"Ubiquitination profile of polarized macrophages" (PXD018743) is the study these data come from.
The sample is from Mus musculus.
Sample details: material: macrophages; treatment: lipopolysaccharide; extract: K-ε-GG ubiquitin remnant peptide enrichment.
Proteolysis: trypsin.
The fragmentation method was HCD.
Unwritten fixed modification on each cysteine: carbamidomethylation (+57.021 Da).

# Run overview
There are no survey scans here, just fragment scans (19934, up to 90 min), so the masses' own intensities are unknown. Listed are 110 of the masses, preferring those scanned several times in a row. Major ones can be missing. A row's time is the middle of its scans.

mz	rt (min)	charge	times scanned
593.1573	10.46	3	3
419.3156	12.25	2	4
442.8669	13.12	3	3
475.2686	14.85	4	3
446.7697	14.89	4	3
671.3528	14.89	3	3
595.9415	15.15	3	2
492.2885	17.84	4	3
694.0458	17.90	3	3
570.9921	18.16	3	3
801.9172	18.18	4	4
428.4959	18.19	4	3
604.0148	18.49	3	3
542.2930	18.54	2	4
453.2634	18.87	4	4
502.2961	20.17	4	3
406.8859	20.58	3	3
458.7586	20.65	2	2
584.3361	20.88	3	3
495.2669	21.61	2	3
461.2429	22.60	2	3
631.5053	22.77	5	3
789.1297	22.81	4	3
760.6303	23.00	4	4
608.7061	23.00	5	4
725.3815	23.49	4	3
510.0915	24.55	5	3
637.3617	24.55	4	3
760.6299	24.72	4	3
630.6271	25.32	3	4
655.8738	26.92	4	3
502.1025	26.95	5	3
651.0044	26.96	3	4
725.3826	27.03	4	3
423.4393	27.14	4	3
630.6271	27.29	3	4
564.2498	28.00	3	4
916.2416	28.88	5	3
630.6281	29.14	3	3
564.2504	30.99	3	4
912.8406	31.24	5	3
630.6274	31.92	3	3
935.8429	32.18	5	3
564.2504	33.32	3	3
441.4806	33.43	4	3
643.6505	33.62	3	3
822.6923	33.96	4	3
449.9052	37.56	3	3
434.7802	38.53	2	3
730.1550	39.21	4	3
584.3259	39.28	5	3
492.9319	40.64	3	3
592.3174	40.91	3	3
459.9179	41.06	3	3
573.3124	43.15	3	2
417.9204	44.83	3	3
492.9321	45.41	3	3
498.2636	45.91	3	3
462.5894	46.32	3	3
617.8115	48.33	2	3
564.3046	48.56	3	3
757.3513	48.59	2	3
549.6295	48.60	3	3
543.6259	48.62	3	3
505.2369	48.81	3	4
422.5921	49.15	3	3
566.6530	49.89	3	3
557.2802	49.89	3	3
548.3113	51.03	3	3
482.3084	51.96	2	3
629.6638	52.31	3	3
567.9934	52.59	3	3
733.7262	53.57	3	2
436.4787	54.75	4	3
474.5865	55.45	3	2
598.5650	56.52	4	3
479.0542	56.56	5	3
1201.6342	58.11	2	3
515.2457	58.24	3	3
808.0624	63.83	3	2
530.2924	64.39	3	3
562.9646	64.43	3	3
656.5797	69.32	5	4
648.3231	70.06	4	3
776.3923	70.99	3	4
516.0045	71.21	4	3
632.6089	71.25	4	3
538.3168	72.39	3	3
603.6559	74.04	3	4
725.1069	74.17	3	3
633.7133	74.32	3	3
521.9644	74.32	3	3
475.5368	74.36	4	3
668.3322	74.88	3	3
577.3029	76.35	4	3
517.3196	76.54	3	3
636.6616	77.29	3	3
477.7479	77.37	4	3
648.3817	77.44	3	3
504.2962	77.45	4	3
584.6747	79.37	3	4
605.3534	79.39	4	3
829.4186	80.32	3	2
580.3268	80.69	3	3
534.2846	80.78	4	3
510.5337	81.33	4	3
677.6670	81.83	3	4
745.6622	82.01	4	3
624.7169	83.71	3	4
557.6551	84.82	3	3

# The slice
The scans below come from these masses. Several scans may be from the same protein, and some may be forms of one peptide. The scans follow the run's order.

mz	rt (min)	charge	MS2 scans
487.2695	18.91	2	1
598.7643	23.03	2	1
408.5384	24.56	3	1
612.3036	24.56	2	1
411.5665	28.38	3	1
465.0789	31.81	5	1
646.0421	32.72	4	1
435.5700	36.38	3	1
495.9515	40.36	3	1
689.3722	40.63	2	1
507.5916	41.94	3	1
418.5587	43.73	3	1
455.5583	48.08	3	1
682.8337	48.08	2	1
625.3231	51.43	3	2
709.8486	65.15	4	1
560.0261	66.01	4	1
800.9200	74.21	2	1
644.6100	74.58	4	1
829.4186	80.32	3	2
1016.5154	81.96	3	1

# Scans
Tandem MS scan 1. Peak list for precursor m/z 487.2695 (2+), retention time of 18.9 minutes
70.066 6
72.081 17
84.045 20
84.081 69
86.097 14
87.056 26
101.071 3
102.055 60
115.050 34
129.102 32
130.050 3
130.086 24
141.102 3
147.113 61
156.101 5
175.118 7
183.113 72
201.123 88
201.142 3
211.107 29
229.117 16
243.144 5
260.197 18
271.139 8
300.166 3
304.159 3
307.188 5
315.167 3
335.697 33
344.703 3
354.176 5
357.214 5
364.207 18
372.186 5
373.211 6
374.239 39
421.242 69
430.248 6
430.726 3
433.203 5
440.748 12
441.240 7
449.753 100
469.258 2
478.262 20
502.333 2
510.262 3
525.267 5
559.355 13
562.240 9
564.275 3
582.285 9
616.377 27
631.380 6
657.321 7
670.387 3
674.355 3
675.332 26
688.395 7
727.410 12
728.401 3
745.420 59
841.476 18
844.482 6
Ion assignments:
  147.113 y1 +K
  260.197 y2 +L
  374.239 y3 +N
  616.377 y4 +K(+114.04)
  745.420 y5 +E
  373.211 y5++
  844.482 y6 +V
  229.117 b2 +EV
  129.102 y1-H2O
  130.086 y1-NH3
  357.214 y3-NH3
  727.410 y5-H2O
  364.207 y5-H2O++
  211.107 b2-H2O
  582.285 b4-H2O
  102.055 a1
  201.123 a2
  478.262 parent-H2O++
  354.176 int EK(+114.04)-H2O
  372.186 int EK(+114.04)
  72.081 immonium V
  84.045 immonium E-H2O
  84.081 immonium K-NH3
  86.097 immonium L/I
  87.056 immonium N
ID: EVEK(+114.04)NLK (prob. 0.99)
Protein: Bcl-2-related protein A1 (Bcl2a1b, Q497M6)

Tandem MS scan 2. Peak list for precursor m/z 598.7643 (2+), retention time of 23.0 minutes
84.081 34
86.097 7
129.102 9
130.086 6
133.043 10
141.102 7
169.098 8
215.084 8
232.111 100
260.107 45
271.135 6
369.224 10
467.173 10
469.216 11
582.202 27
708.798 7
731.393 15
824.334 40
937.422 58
Ion assignments:
  467.173 y3 +CCK
  582.202 y4 +D
  824.334 y5 +K(+114.04)
  937.422 y6 +L
  469.216 y6++
  260.107 b2 +CV
  129.102 y1-H2O
  130.086 y1-NH3
  133.043 a1
  232.111 a2
  84.081 immonium K-NH3
  86.097 immonium L/I
ID: CVLK(+114.04)DCCK (prob. 0.99)
Protein: Dynactin subunit 5 (Dctn5, Q9QZB9)

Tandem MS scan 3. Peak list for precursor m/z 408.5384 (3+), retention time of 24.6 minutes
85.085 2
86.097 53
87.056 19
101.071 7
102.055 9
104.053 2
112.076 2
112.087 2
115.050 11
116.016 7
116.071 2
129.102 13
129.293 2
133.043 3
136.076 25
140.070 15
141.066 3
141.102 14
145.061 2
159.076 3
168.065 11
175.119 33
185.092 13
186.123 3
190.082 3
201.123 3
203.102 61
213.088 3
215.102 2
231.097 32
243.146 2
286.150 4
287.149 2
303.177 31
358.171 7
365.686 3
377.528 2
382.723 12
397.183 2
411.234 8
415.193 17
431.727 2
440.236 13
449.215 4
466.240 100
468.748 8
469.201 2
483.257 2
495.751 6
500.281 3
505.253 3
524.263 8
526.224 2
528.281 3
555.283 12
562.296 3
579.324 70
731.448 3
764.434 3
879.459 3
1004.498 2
Ion assignments:
  175.119 y1 +R
  303.177 y2 +Q
  466.240 y3 +Y
  579.324 y4 +I
  411.234 y5++ +K(+114.04)
  231.097 b2 +TE
  286.150 y2-NH3
  449.215 y3-NH3
  562.296 y4-NH3
  213.088 b2-H2O
  203.102 a2
  415.193 int DGK(+114.04)
  528.281 int DGK(+114.04)I
  86.097 immonium L/I
  101.071 immonium Q
  102.055 immonium E
  112.087 immonium R-NH3
  136.076 immonium Y
ID: TEDGK(+114.04)IYQR (prob. 0.99)
Protein: Succinate dehydrogenase [ubiquinone] flavoprotein subunit, mitochondrial (Sdha, Q8K2B3)

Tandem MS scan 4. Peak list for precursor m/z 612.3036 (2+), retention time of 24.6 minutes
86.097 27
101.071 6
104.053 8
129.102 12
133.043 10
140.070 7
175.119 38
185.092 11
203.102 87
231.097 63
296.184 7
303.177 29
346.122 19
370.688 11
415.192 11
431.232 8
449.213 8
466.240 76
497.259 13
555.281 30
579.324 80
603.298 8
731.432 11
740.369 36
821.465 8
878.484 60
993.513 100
Same neutral mass as scan 3, in a different charge state and at about the same time. Recurring here: that scan's b2, y1, y2, y3 and y4.
Ion assignments:
  175.119 y1 +R
  303.177 y2 +Q
  466.240 y3 +Y
  579.324 y4 +I
  821.465 y5 +K(+114.04)
  878.484 y6 +G
  993.513 y7 +D
  497.259 y7++
  231.097 b2 +TE
  346.122 b3 +D
  449.213 y3-NH3
  431.232 y6-NH3++
  203.102 a2
  603.298 parent-H2O++
  415.192 int DGK(+114.04)
  86.097 immonium L/I
  101.071 immonium Q
ID: TEDGK(+114.04)IYQR (prob. 0.99)
Protein: Succinate dehydrogenase [ubiquinone] flavoprotein subunit, mitochondrial (Sdha, Q8K2B3)

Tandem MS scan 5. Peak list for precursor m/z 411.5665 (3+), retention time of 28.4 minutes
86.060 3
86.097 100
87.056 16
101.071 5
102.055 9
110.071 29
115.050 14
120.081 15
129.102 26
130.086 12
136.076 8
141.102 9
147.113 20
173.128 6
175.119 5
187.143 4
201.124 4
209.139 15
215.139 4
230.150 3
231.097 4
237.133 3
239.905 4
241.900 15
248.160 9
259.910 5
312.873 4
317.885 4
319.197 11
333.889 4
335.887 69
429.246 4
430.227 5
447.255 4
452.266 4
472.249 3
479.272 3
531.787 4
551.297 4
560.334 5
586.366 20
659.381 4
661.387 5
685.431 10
Ion assignments:
  147.113 y1 +K
  248.160 y2 +T
  319.197 y3 +A
  447.255 y4 +Q
  560.334 y5 +L
  661.387 y6 +T
  452.266 y7++ +K(+114.04)
  201.124 b2 +LS
  129.102 y1-H2O
  130.086 y1-NH3
  230.150 y2-H2O
  429.246 y4-H2O
  430.227 y4-NH3
  551.297 y9-H2O++
  173.128 a2
  86.097 immonium L/I
  101.071 immonium Q
  102.055 immonium E
ID: LSEK(+114.04)TLQATK (prob. 0.99)
Protein: Dynein axonemal assembly factor 9 (Dnaaf9, Q7TT23)

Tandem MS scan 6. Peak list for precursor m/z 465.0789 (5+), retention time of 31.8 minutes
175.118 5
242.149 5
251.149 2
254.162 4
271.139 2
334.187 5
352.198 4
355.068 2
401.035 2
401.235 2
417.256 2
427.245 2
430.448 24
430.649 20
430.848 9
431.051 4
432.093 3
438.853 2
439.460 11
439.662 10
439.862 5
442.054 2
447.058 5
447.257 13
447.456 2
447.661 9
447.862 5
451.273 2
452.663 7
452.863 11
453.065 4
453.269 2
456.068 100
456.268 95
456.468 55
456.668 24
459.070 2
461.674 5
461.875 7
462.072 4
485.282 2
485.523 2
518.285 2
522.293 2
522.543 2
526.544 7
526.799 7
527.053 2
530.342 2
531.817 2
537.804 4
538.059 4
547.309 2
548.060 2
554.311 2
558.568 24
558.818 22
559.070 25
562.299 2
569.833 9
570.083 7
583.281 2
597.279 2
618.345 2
Ion assignments: none
ID: no peptide assigned

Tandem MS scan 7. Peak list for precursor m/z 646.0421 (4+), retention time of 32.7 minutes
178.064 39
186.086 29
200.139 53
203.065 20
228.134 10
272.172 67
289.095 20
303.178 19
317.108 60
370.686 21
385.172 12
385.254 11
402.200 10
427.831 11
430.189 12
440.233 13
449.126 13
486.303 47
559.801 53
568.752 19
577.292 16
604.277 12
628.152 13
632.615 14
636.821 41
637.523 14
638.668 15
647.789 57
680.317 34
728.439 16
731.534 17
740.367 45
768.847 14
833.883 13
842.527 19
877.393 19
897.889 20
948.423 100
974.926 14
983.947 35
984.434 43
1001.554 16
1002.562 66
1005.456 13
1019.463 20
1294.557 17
Ion assignments:
  303.178 y2 +QR
  440.233 y3 +H
  577.292 y4 +H
  877.393 y7 +AND
  1005.456 y8 +Q
  568.752 y9++ +M
  604.277 y10++ +A
  1294.557 y11 +S
  647.789 y11++
  768.847 y12++ +K(+114.04)
  897.889 y14++ +EE
  948.423 y15++ +T
  632.615 y15+++
  983.947 y16++ +A
  1019.463 y17++ +A
  203.065 b2 +SD
  317.108 b3 +N
  430.189 b4 +I
  974.926 y16-H2O++
ID: SDNINAATEEK(+114.04)SAMQANDHHQR (prob. 0.99)
Protein: Isoform 2 of Cationic amino acid transporter 2 (Slc7a2, P18581-2) (or a close relative)

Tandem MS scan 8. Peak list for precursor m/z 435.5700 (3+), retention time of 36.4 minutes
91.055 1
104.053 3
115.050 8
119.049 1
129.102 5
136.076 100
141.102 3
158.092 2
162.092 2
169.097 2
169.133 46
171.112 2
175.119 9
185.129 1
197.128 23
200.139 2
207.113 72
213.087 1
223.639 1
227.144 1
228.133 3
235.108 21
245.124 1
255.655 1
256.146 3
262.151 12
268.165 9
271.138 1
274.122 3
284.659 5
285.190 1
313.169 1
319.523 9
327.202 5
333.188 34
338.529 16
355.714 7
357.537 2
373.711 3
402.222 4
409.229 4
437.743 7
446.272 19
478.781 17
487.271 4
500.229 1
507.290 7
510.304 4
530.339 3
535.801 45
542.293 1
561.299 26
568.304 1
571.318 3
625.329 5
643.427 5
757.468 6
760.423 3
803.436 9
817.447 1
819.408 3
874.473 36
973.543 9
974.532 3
Ion assignments:
  175.119 y1 +R
  262.151 y2 +S
  333.188 y3 +A
  446.272 y4 +L
  223.639 y4++
  561.299 y5 +D
  803.436 y6 +K(+114.04)
  402.222 y6++
  874.473 y7 +A
  437.743 y7++
  973.543 y8 +V
  487.271 y8++
  535.801 y9++ +P
  357.537 y9+++
  571.318 y10++ +A
  235.108 b2 +YA
  158.092 y1-NH3
  245.124 y2-NH3
  207.113 a2
  141.102 int AP-CO
  169.097 int AP
  169.133 int PV-CO
  171.112 int VA
  185.129 int LA
  197.128 int PV
  268.165 int APV
  510.304 int PVAK(+114.04)
  542.293 int AK(+114.04)DL
  625.329 int PVAK(+114.04)D
  136.076 immonium Y
ID: YAPVAK(+114.04)DLASR (prob. 0.99)
Protein: Succinate dehydrogenase [ubiquinone] flavoprotein subunit, mitochondrial (Sdha, Q8K2B3)

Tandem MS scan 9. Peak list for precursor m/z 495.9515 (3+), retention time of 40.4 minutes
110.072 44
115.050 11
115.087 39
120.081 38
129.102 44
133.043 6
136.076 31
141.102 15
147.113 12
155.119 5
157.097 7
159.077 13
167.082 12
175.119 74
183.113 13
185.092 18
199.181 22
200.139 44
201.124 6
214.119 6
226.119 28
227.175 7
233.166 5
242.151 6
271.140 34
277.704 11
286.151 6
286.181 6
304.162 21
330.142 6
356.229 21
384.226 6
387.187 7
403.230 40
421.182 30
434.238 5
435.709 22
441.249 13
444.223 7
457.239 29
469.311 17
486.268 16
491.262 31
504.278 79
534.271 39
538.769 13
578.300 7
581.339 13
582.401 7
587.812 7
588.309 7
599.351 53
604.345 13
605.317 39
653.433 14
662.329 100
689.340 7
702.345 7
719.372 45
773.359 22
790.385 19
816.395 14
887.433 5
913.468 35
Ion assignments:
  175.119 y1 +R
  304.162 y2 +E
  403.230 y3 +V
  504.278 y4 +T
  719.372 y6 +NT
  356.229 b2 +LK(+114.04)
  469.311 b3 +L
  582.401 b4 +I
  653.433 b5 +A
  286.151 y2-H2O
  486.268 y4-H2O
  702.345 y6-NH3
  330.142 int NNT
ID: LK(+114.04)LIANNTTVER (prob. 0.99)
Protein: Actin-like protein 6A (Actl6a, Q9Z2N8)

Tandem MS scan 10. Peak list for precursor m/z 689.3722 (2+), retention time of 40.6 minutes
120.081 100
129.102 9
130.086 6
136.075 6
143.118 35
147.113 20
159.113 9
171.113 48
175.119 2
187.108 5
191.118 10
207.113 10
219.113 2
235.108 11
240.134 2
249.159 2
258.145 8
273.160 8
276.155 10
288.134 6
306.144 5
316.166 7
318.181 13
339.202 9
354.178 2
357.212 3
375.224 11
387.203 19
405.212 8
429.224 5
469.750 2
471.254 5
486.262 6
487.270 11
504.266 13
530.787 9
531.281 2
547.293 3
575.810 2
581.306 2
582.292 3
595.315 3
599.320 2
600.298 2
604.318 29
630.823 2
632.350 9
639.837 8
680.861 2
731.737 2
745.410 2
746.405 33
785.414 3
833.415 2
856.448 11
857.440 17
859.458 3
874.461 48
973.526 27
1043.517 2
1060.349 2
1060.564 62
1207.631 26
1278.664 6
Ion assignments:
  147.113 y1 +K
  276.155 y2 +E
  375.224 y3 +V
  504.266 y4 +E
  746.405 y5 +K(+114.04)
  973.526 y7 +VQ
  487.270 y7++
  1060.564 y8 +S
  530.787 y8++
  1207.631 y9 +F
  604.318 y9++
  1278.664 y10 +A
  639.837 y10++
  171.113 b2 +VA
  318.181 b3 +F
  405.212 b4 +S
  129.102 y1-H2O
  130.086 y1-NH3
  258.145 y2-H2O
  357.212 y3-H2O
  856.448 y6-H2O
  595.315 y9-H2O++
  387.203 b4-H2O
  429.224 b7-NH3++
  143.118 a2
  680.861 parent-NH3++
  159.113 int SV-CO
  187.108 int SV
  191.118 int AF-CO
  207.113 int FS-CO
  219.113 int AF
  235.108 int FS
  288.134 int AFS-H2O
  306.144 int AFS
  471.254 int K(+114.04)EV
  600.298 int K(+114.04)EVE
  120.081 immonium F
ID: VAFSVQK(+114.04)EVEK (prob. 0.99)
Protein: Bcl-2-related protein A1 (Bcl2a1b, Q497M6)

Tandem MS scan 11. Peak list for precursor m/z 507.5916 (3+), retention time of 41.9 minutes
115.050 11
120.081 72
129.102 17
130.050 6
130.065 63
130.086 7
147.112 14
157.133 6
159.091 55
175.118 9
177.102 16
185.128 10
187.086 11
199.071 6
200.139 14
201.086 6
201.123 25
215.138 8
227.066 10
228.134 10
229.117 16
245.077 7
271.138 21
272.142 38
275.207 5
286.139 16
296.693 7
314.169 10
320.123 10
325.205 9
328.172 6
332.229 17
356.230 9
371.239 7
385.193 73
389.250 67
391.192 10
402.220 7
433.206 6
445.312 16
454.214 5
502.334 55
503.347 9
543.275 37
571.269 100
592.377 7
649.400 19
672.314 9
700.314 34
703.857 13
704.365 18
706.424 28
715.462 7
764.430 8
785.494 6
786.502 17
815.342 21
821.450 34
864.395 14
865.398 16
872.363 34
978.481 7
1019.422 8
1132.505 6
Ion assignments:
  147.112 y1 +K
  389.250 y2 +K(+114.04)
  502.334 y3 +I
  649.400 y4 +F
  325.205 y4++
  706.424 y5 +G
  821.450 y6 +D
  328.172 b3 +RNG
  385.193 b4 +G
  571.269 b5 +W
  286.139 b5++
  700.314 b6 +E
  815.342 b7 +D
  872.363 b8 +G
  1019.422 b9 +F
  1132.505 b10 +I
  129.102 y1-H2O
  130.086 y1-NH3
  371.239 y2-H2O
  402.220 y6-H2O++
  543.275 a5
  115.050 int GG
  227.066 int ED-H2O
  245.077 int ED
  320.123 int DGF
  356.230 int IK(+114.04)
  433.206 int DGFI
  120.081 immonium F
  159.091 immonium W
ID: RNGGWEDGFIK(+114.04)K (prob. 0.99)
Protein: Bcl-2-related protein A1 (Bcl2a1b, Q497M6)

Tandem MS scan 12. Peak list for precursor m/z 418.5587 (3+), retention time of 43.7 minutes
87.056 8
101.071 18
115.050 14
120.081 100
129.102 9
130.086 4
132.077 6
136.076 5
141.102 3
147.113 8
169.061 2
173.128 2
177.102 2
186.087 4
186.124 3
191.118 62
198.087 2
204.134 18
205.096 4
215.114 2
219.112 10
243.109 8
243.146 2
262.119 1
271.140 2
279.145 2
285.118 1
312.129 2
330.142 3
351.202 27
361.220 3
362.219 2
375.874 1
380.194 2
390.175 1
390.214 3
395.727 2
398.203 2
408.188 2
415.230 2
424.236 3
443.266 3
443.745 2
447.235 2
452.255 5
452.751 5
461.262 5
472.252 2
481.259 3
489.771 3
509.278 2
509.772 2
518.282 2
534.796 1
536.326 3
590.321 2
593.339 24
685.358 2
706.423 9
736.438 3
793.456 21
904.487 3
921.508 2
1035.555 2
Ion assignments:
  147.113 y1 +K
  204.134 y2 +G
  351.202 y3 +F
  593.339 y4 +K(+114.04)
  706.423 y5 +L
  793.456 y6 +S
  921.508 y7 +Q
  461.262 y7++
  489.771 y8++ +G
  1035.555 y9 +G
  518.282 y9++
  219.112 b2 +AF
  129.102 y1-H2O
  130.086 y1-NH3
  186.124 y2-H2O
  904.487 y7-NH3
  452.255 y7-H2O++
  452.751 y7-NH3++
  481.259 y8-NH3++
  509.278 y9-H2O++
  509.772 y9-NH3++
  191.118 a2
  87.056 int GG-CO
  115.050 int GG
  177.102 int FG-CO
  186.087 int GQ
  205.096 int FG
  243.109 int GGQ
  262.119 int FGG
  330.142 int GGQS
  362.219 int K(+114.04)F-CO
  390.175 int FGGQ
  390.214 int K(+114.04)F
  447.235 int K(+114.04)FG
  101.071 immonium Q
  120.081 immonium F
ID: AFGGQSLK(+114.04)FGK (prob. 0.99)
Protein: Succinate dehydrogenase [ubiquinone] flavoprotein subunit, mitochondrial (Sdha, Q8K2B3)

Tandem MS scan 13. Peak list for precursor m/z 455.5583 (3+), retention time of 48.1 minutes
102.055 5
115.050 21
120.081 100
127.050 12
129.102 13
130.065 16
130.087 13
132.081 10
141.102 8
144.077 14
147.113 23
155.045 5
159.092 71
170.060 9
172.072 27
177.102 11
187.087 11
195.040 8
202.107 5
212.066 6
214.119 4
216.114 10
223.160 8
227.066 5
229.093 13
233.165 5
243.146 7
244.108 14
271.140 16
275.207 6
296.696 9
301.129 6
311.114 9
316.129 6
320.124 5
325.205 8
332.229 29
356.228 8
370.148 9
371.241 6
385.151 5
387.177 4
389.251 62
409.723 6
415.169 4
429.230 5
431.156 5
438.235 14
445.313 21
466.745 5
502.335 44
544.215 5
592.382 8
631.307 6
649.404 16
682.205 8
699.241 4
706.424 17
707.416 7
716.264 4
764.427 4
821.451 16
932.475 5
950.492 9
Against scan 11, the neutral mass is about 156.10 Da lighter. The peaks in common include scan 11's y1, y2, y3, y4, y4++, y5 and y6. Shifted by that mass: that scan's b3 to 172.072 (b2 here), b4 to 229.093 (b3 here), b5 to 415.169 (b4 here), b6 to 544.215 (b5 here), b8 to 716.264 (b7 here).
Ion assignments:
  147.113 y1 +K
  389.251 y2 +K(+114.04)
  502.335 y3 +I
  649.404 y4 +F
  325.205 y4++
  706.424 y5 +G
  821.451 y6 +D
  950.492 y7 +E
  172.072 b2 +NG
  229.093 b3 +G
  415.169 b4 +W
  544.215 b5 +E
  716.264 b7 +DG
  129.102 y1-H2O
  130.087 y1-NH3
  371.241 y2-H2O
  932.475 y7-H2O
  466.745 y7-H2O++
  155.045 b2-NH3
  212.066 b3-NH3
  699.241 b7-NH3
  144.077 a2
  387.177 a4
  115.050 int GG
  216.114 int GW-CO
  244.108 int GW
  301.129 int GGW
  316.129 int WE
  320.124 int DGF
  356.228 int IK(+114.04)
  431.156 int WED
  102.055 immonium E
  120.081 immonium F
  159.092 immonium W
ID: NGGWEDGFIK(+114.04)K (prob. 0.99)
Protein: Bcl-2-related protein A1 (Bcl2a1b, Q497M6)

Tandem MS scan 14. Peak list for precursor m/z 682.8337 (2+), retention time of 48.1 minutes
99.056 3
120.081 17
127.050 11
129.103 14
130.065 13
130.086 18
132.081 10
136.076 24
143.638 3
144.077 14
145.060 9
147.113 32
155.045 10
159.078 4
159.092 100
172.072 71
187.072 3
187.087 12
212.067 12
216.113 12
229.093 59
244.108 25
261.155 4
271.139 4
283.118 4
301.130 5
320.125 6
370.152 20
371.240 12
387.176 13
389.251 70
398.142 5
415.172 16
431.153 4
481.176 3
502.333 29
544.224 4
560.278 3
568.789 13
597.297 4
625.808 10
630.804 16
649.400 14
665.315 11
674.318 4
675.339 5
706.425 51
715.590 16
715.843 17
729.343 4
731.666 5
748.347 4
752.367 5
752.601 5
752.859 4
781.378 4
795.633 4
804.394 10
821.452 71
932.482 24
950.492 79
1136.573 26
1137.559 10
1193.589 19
Same neutral mass as scan 13, in a different charge state and at about the same time. Shared peaks include scan 13's b4, y1, y2, y3, y4, y5, y6 and y7.
Ion assignments:
  147.113 y1 +K
  389.251 y2 +K(+114.04)
  502.333 y3 +I
  649.400 y4 +F
  706.425 y5 +G
  821.452 y6 +D
  950.492 y7 +E
  1136.573 y8 +W
  568.789 y8++
  1193.589 y9 +G
  597.297 y9++
  625.808 y10++ +G
  172.072 b2 +NG
  229.093 b3 +G
  415.172 b4 +W
  129.103 y1-H2O
  130.086 y1-NH3
  371.240 y2-H2O
  932.482 y7-H2O
  560.278 y8-NH3++
  155.045 b2-NH3
  212.067 b3-NH3
  398.142 b4-NH3
  144.077 a2
  387.176 a4
  674.318 parent-NH3++
  216.113 int GW-CO
  244.108 int GW
  301.130 int GGW
  320.125 int DGF
  431.153 int WED
  120.081 immonium F
  159.092 immonium W
ID: NGGWEDGFIK(+114.04)K (prob. 0.90); else NGGWEDGFIKK(+114.04) (prob. 0.05)
Same sequence; the site is what is uncertain.
Protein: Bcl-2-related protein A1 (Bcl2a1b, Q497M6)

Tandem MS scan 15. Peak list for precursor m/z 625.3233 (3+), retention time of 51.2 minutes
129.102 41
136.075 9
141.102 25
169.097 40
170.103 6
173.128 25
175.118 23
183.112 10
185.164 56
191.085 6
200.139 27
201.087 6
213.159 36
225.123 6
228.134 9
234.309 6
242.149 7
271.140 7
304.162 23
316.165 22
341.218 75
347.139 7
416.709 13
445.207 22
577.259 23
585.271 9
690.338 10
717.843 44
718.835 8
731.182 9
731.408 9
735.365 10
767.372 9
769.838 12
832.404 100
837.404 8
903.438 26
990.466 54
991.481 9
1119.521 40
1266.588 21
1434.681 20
Ion assignments:
  175.118 y1 +R
  735.365 y5
  832.404 y6 +P
  416.709 y6++
  903.438 y7 +A
  990.466 y8 +S
  1119.521 y9 +E
  1266.588 y10 +F
  1434.681 y12 +PA
  717.843 y12++
  767.372 y13++ +V
  213.159 b2 +VL
  341.218 b3 +Q
  185.164 a2
  141.102 int PA-CO
  169.097 int PA
  200.139 int QV-CO
  228.134 int QV
  242.149 int LQ
  316.165 int PAF
  445.207 int PAFE
ID: VLQVPAFESAPSK(+114.04)ACR (prob. 0.99)
Protein: Bcl-2-related protein A1 (Bcl2a1b, Q497M6)

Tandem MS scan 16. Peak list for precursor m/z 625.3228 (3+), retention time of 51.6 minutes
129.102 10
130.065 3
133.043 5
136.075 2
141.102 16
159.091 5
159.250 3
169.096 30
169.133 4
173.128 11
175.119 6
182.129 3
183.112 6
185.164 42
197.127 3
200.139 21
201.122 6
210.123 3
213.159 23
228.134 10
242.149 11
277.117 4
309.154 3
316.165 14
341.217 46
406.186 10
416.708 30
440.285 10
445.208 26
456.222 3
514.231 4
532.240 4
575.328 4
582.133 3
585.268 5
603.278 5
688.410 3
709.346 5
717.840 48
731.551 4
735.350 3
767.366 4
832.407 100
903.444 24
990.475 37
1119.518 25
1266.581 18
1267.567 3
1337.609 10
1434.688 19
Same precursor as scan 15 and at about the same time. Shared peaks include scan 15's y6++, y7, y8, y9, y10, y12, y12++ and y13++.
Ion assignments:
  175.119 y1 +R
  406.186 y3 +AC
  735.350 y5 +SK(+114.04)
  832.407 y6 +P
  416.708 y6++
  903.444 y7 +A
  990.475 y8 +S
  1119.518 y9 +E
  1266.581 y10 +F
  1337.609 y11 +A
  1434.688 y12 +P
  717.840 y12++
  767.366 y13++ +V
  213.159 b2 +VL
  341.217 b3 +Q
  440.285 b4 +V
  185.164 a2
  141.102 int PA-CO
  169.096 int PA
  169.133 int VP-CO
  197.127 int VP
  200.139 int QV-CO
  228.134 int QV
  242.149 int LQ
  277.117 int FE
  316.165 int PAF
  445.208 int PAFE
  532.240 int PAFES
  603.278 int PAFESA
  133.043 immonium C(cam)
ID: VLQVPAFESAPSK(+114.04)ACR (prob. 0.99)
Protein: Bcl-2-related protein A1 (Bcl2a1b, Q497M6)

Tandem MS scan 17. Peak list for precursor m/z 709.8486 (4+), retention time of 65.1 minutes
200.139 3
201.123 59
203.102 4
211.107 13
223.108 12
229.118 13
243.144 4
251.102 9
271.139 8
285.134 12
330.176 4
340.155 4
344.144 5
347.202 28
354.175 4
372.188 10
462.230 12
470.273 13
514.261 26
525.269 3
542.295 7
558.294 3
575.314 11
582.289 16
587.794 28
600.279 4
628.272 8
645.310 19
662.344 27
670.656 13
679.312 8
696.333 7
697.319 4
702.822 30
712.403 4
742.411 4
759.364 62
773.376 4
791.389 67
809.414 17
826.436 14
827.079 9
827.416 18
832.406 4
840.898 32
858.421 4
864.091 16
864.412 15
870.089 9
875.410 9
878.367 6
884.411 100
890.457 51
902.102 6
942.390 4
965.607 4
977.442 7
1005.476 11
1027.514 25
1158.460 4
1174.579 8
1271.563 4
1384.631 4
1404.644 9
Ion assignments:
  347.202 y3 +TAR
  462.230 y4 +D
  575.314 y5 +I
  662.344 y6 +S
  791.389 y7 +E
  890.457 y8 +V
  1027.514 y9 +H
  514.261 y9++
  1174.579 y10 +F
  587.794 y10++
  645.310 y11++ +D
  1404.644 y12 +D
  702.822 y12++
  759.364 y13++ +L
  840.898 y14++ +Y
  884.411 y15++ +S
  1005.476 y16++ +K(+114.04)
  670.656 y16+++
  827.079 y19+++ +K(+114.04)NL
  870.089 y20+++ +E
  229.118 b2 +EV
  827.416 b6
  864.412 b20+++
  330.176 y3-NH3
  223.108 y4-NH3++
  773.376 y7-H2O
  875.410 y15-H2O++
  211.107 b2-H2O
  582.289 b4-H2O
  696.333 b5-H2O
  697.319 b5-NH3
  809.414 b6-H2O
  201.123 a2
  251.102 int SY
  285.134 int FH
  344.144 int LDD
  354.175 int EK(+114.04)-H2O
  372.188 int EK(+114.04)
  470.273 int K(+114.04)NL
ID: EVEK(+114.04)NLK(+114.04)SYLDDFHVESIDTAR (prob. 0.90)
Protein: Bcl-2-related protein A1 (Bcl2a1b, Q497M6)

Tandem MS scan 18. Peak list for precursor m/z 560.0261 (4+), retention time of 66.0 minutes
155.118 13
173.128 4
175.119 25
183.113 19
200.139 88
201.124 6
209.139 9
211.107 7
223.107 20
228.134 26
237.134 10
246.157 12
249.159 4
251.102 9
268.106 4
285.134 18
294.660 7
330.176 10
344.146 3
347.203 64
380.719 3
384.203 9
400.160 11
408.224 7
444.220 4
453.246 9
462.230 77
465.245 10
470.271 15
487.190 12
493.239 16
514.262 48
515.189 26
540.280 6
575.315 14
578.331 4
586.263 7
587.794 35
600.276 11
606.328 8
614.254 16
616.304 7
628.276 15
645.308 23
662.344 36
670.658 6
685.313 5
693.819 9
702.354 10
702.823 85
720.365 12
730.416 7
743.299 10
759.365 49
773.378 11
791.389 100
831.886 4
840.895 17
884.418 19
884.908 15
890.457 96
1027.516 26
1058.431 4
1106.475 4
Compared with scan 17, this peptide measures about 599.29 Da lighter. The peaks in common include scan 17's y9++, y10++, y11++, y12++, y13++, y14++, y15++ and y16+++.
Ion assignments:
  175.119 y1 +R
  246.157 y2 +A
  347.203 y3 +T
  462.230 y4 +D
  575.315 y5 +I
  662.344 y6 +S
  791.389 y7 +E
  890.457 y8 +V
  1027.516 y9 +H
  514.262 y9++
  587.794 y10++ +F
  645.308 y11++ +D
  702.823 y12++ +D
  759.365 y13++ +L
  840.895 y14++ +Y
  884.418 y15++ +S
  670.658 y16+++ +K(+114.04)
  228.134 b2 +NL
  470.271 b3 +K(+114.04)
  720.365 b5 +SY
  831.886 b13++
  330.176 y3-NH3
  444.220 y4-H2O
  223.107 y4-NH3++
  773.378 y7-H2O
  693.819 y12-H2O++
  211.107 b2-NH3
  453.246 b3-NH3
  540.280 b4-NH3
  702.354 b5-H2O
  408.224 b6-H2O++
  200.139 a2
  173.128 int SI-CO
  183.113 int SI-H2O
  201.124 int SI
  209.139 int HV-CO
  237.134 int HV
  251.102 int SY
  285.134 int FH
  344.146 int LDD
  384.203 int FHV
  400.160 int DFH
  493.239 int K(+114.04)SY
  515.189 int DDFH
  606.328 int LK(+114.04)SY
ID: NLK(+114.04)SYLDDFHVESIDTAR (prob. 0.99)
Protein: Bcl-2-related protein A1 (Bcl2a1b, Q497M6)

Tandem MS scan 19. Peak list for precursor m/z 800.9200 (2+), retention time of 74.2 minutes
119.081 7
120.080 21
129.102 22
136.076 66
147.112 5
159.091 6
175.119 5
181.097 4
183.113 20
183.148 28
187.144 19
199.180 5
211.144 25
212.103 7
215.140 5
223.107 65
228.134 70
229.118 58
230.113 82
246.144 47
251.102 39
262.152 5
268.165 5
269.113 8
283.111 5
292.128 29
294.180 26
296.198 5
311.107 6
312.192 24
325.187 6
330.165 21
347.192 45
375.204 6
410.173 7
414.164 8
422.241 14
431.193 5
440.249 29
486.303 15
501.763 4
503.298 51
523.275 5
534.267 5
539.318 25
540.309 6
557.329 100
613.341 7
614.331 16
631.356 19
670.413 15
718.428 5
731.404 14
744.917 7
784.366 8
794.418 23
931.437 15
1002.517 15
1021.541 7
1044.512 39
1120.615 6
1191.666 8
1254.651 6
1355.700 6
Ion assignments:
  246.144 y2 +QV
  347.192 y3 +T
  557.329 y5 +PL
  670.413 y6 +L
  251.102 b2 +SY
  414.164 b3 +Y
  784.366 b5 +QK(+114.04)
  931.437 b6 +F
  1044.512 b7 +L
  1254.651 b9 +PL
  1355.700 b10 +T
  228.134 y2-H2O
  229.118 y2-NH3
  330.165 y3-NH3
  539.318 y5-H2O
  223.107 a2
  183.148 int LP-CO
  187.144 int LT-CO
  211.144 int LP
  212.103 int TQ-H2O
  215.140 int LT
  230.113 int TQ
  292.128 int YQ
  294.180 int PLT-H2O
  312.192 int PLT
  440.249 int PLTQ
  503.298 int K(+114.04)FL
  534.267 int YQK(+114.04)
  631.356 int QK(+114.04)FL
  120.080 immonium F
  136.076 immonium Y
ID: SYYQK(+114.04)FLPLTQV (prob. 0.99)
Protein: Dynactin subunit 5 (Dctn5, Q9QZB9)

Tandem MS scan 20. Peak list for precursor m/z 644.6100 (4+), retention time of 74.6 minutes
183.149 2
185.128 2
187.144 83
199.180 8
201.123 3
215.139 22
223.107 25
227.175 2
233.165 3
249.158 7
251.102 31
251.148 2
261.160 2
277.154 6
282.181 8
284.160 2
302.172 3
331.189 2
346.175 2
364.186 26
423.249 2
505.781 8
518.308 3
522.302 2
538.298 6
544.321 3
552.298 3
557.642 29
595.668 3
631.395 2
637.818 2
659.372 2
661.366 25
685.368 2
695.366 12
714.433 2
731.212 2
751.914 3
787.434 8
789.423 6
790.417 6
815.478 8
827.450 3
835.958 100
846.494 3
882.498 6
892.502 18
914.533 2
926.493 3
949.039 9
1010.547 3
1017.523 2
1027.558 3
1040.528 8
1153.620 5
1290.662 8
Ion assignments: none
ID: no confident match

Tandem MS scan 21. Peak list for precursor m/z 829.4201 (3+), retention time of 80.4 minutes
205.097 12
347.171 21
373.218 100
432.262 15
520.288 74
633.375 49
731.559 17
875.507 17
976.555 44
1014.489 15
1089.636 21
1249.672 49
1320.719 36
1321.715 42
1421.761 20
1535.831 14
Ion assignments:
  373.218 y3 +PTR
  520.288 y4 +F
  633.375 y5 +L
  875.507 y6 +K(+114.04)
  976.555 y7 +T
  1089.636 y8 +L
  1249.672 y9 +C
  1320.719 y10 +A
  1421.761 y11 +T
  347.171 b4
  205.097 int FG
  1321.715 y10 isotope
ID: AAFGLSEAGFNTACLTK(+114.04)LFPTR (prob. 0.90)
Protein: Succinate dehydrogenase [ubiquinone] flavoprotein subunit, mitochondrial (Sdha, Q8K2B3)

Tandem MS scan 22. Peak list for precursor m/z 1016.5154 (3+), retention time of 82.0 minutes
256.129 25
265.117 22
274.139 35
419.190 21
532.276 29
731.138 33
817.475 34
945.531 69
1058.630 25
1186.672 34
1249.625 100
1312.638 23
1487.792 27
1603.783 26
Ion assignments:
  817.475 y7
  945.531 y8 +Q
  1058.630 y9 +I
  1186.672 y10 +Q
  1487.792 y12 +WD
  1249.625 y20++
  274.139 b3 +TAT
  256.129 b3-H2O
  419.190 b4-H2O
  532.276 b5-H2O
  265.117 int TY
ID: TATYLPEVAK(+114.04)EQDWDQIQTIDSLLR (prob. 0.90)
Protein: AMMECR1-like protein (Ammecr1l, Q8JZZ6)

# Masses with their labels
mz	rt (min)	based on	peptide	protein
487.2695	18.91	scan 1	EVEK(+114.04)NLK	Bcl2a1b
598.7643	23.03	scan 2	CVLK(+114.04)DCCK	Dctn5
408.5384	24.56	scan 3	TEDGK(+114.04)IYQR	Sdha
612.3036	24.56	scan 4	TEDGK(+114.04)IYQR	Sdha
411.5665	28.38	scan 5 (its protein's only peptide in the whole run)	LSEK(+114.04)TLQATK	Dnaaf9 (rests on one peptide)
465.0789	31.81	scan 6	unassigned	-
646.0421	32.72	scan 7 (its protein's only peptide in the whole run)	SDNINAATEEK(+114.04)SAMQANDHHQR	Slc7a2 (or a close relative) (rests on one peptide)
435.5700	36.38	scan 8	YAPVAK(+114.04)DLASR	Sdha
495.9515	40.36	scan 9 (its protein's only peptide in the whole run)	LK(+114.04)LIANNTTVER	Actl6a (rests on one peptide)
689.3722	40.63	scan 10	VAFSVQK(+114.04)EVEK	Bcl2a1b
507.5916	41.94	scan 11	RNGGWEDGFIK(+114.04)K	Bcl2a1b
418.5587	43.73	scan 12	AFGGQSLK(+114.04)FGK	Sdha
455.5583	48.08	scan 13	NGGWEDGFIK(+114.04)K	Bcl2a1b
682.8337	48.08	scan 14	NGGWEDGFIK(+114.04)K (site uncertain)	Bcl2a1b
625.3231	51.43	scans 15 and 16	VLQVPAFESAPSK(+114.04)ACR	Bcl2a1b
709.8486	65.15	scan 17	EVEK(+114.04)NLK(+114.04)SYLDDFHVESIDTAR	Bcl2a1b
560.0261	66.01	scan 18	NLK(+114.04)SYLDDFHVESIDTAR	Bcl2a1b
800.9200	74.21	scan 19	SYYQK(+114.04)FLPLTQV	Dctn5
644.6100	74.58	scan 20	unassigned	-
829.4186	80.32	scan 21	AAFGLSEAGFNTACLTK(+114.04)LFPTR	Sdha
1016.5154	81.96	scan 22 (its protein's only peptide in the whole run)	TATYLPEVAK(+114.04)EQDWDQIQTIDSLLR	Ammecr1l (rests on one peptide)

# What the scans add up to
- Scans 1, 10, 11, 13, 14, 15, 16, 17 and 18: 7 peptides of Bcl-2-related protein A1 (Bcl2a1b, Q497M6). These scans cover residues 20-35, 40-68 and 136-147 of its 172 residues.
- Scans 2 and 19: 2 peptides of Dynactin subunit 5 (Dctn5, Q9QZB9). These scans cover residues 120-127 and 171-182 of its 182 residues.
- Scans 3, 4, 8, 12 and 21: 4 peptides of Succinate dehydrogenase [ubiquinone] flavoprotein subunit, mitochondrial (Sdha, Q8K2B3). These scans cover residues 76-97, 163-182 and 330-340 of its 664 residues.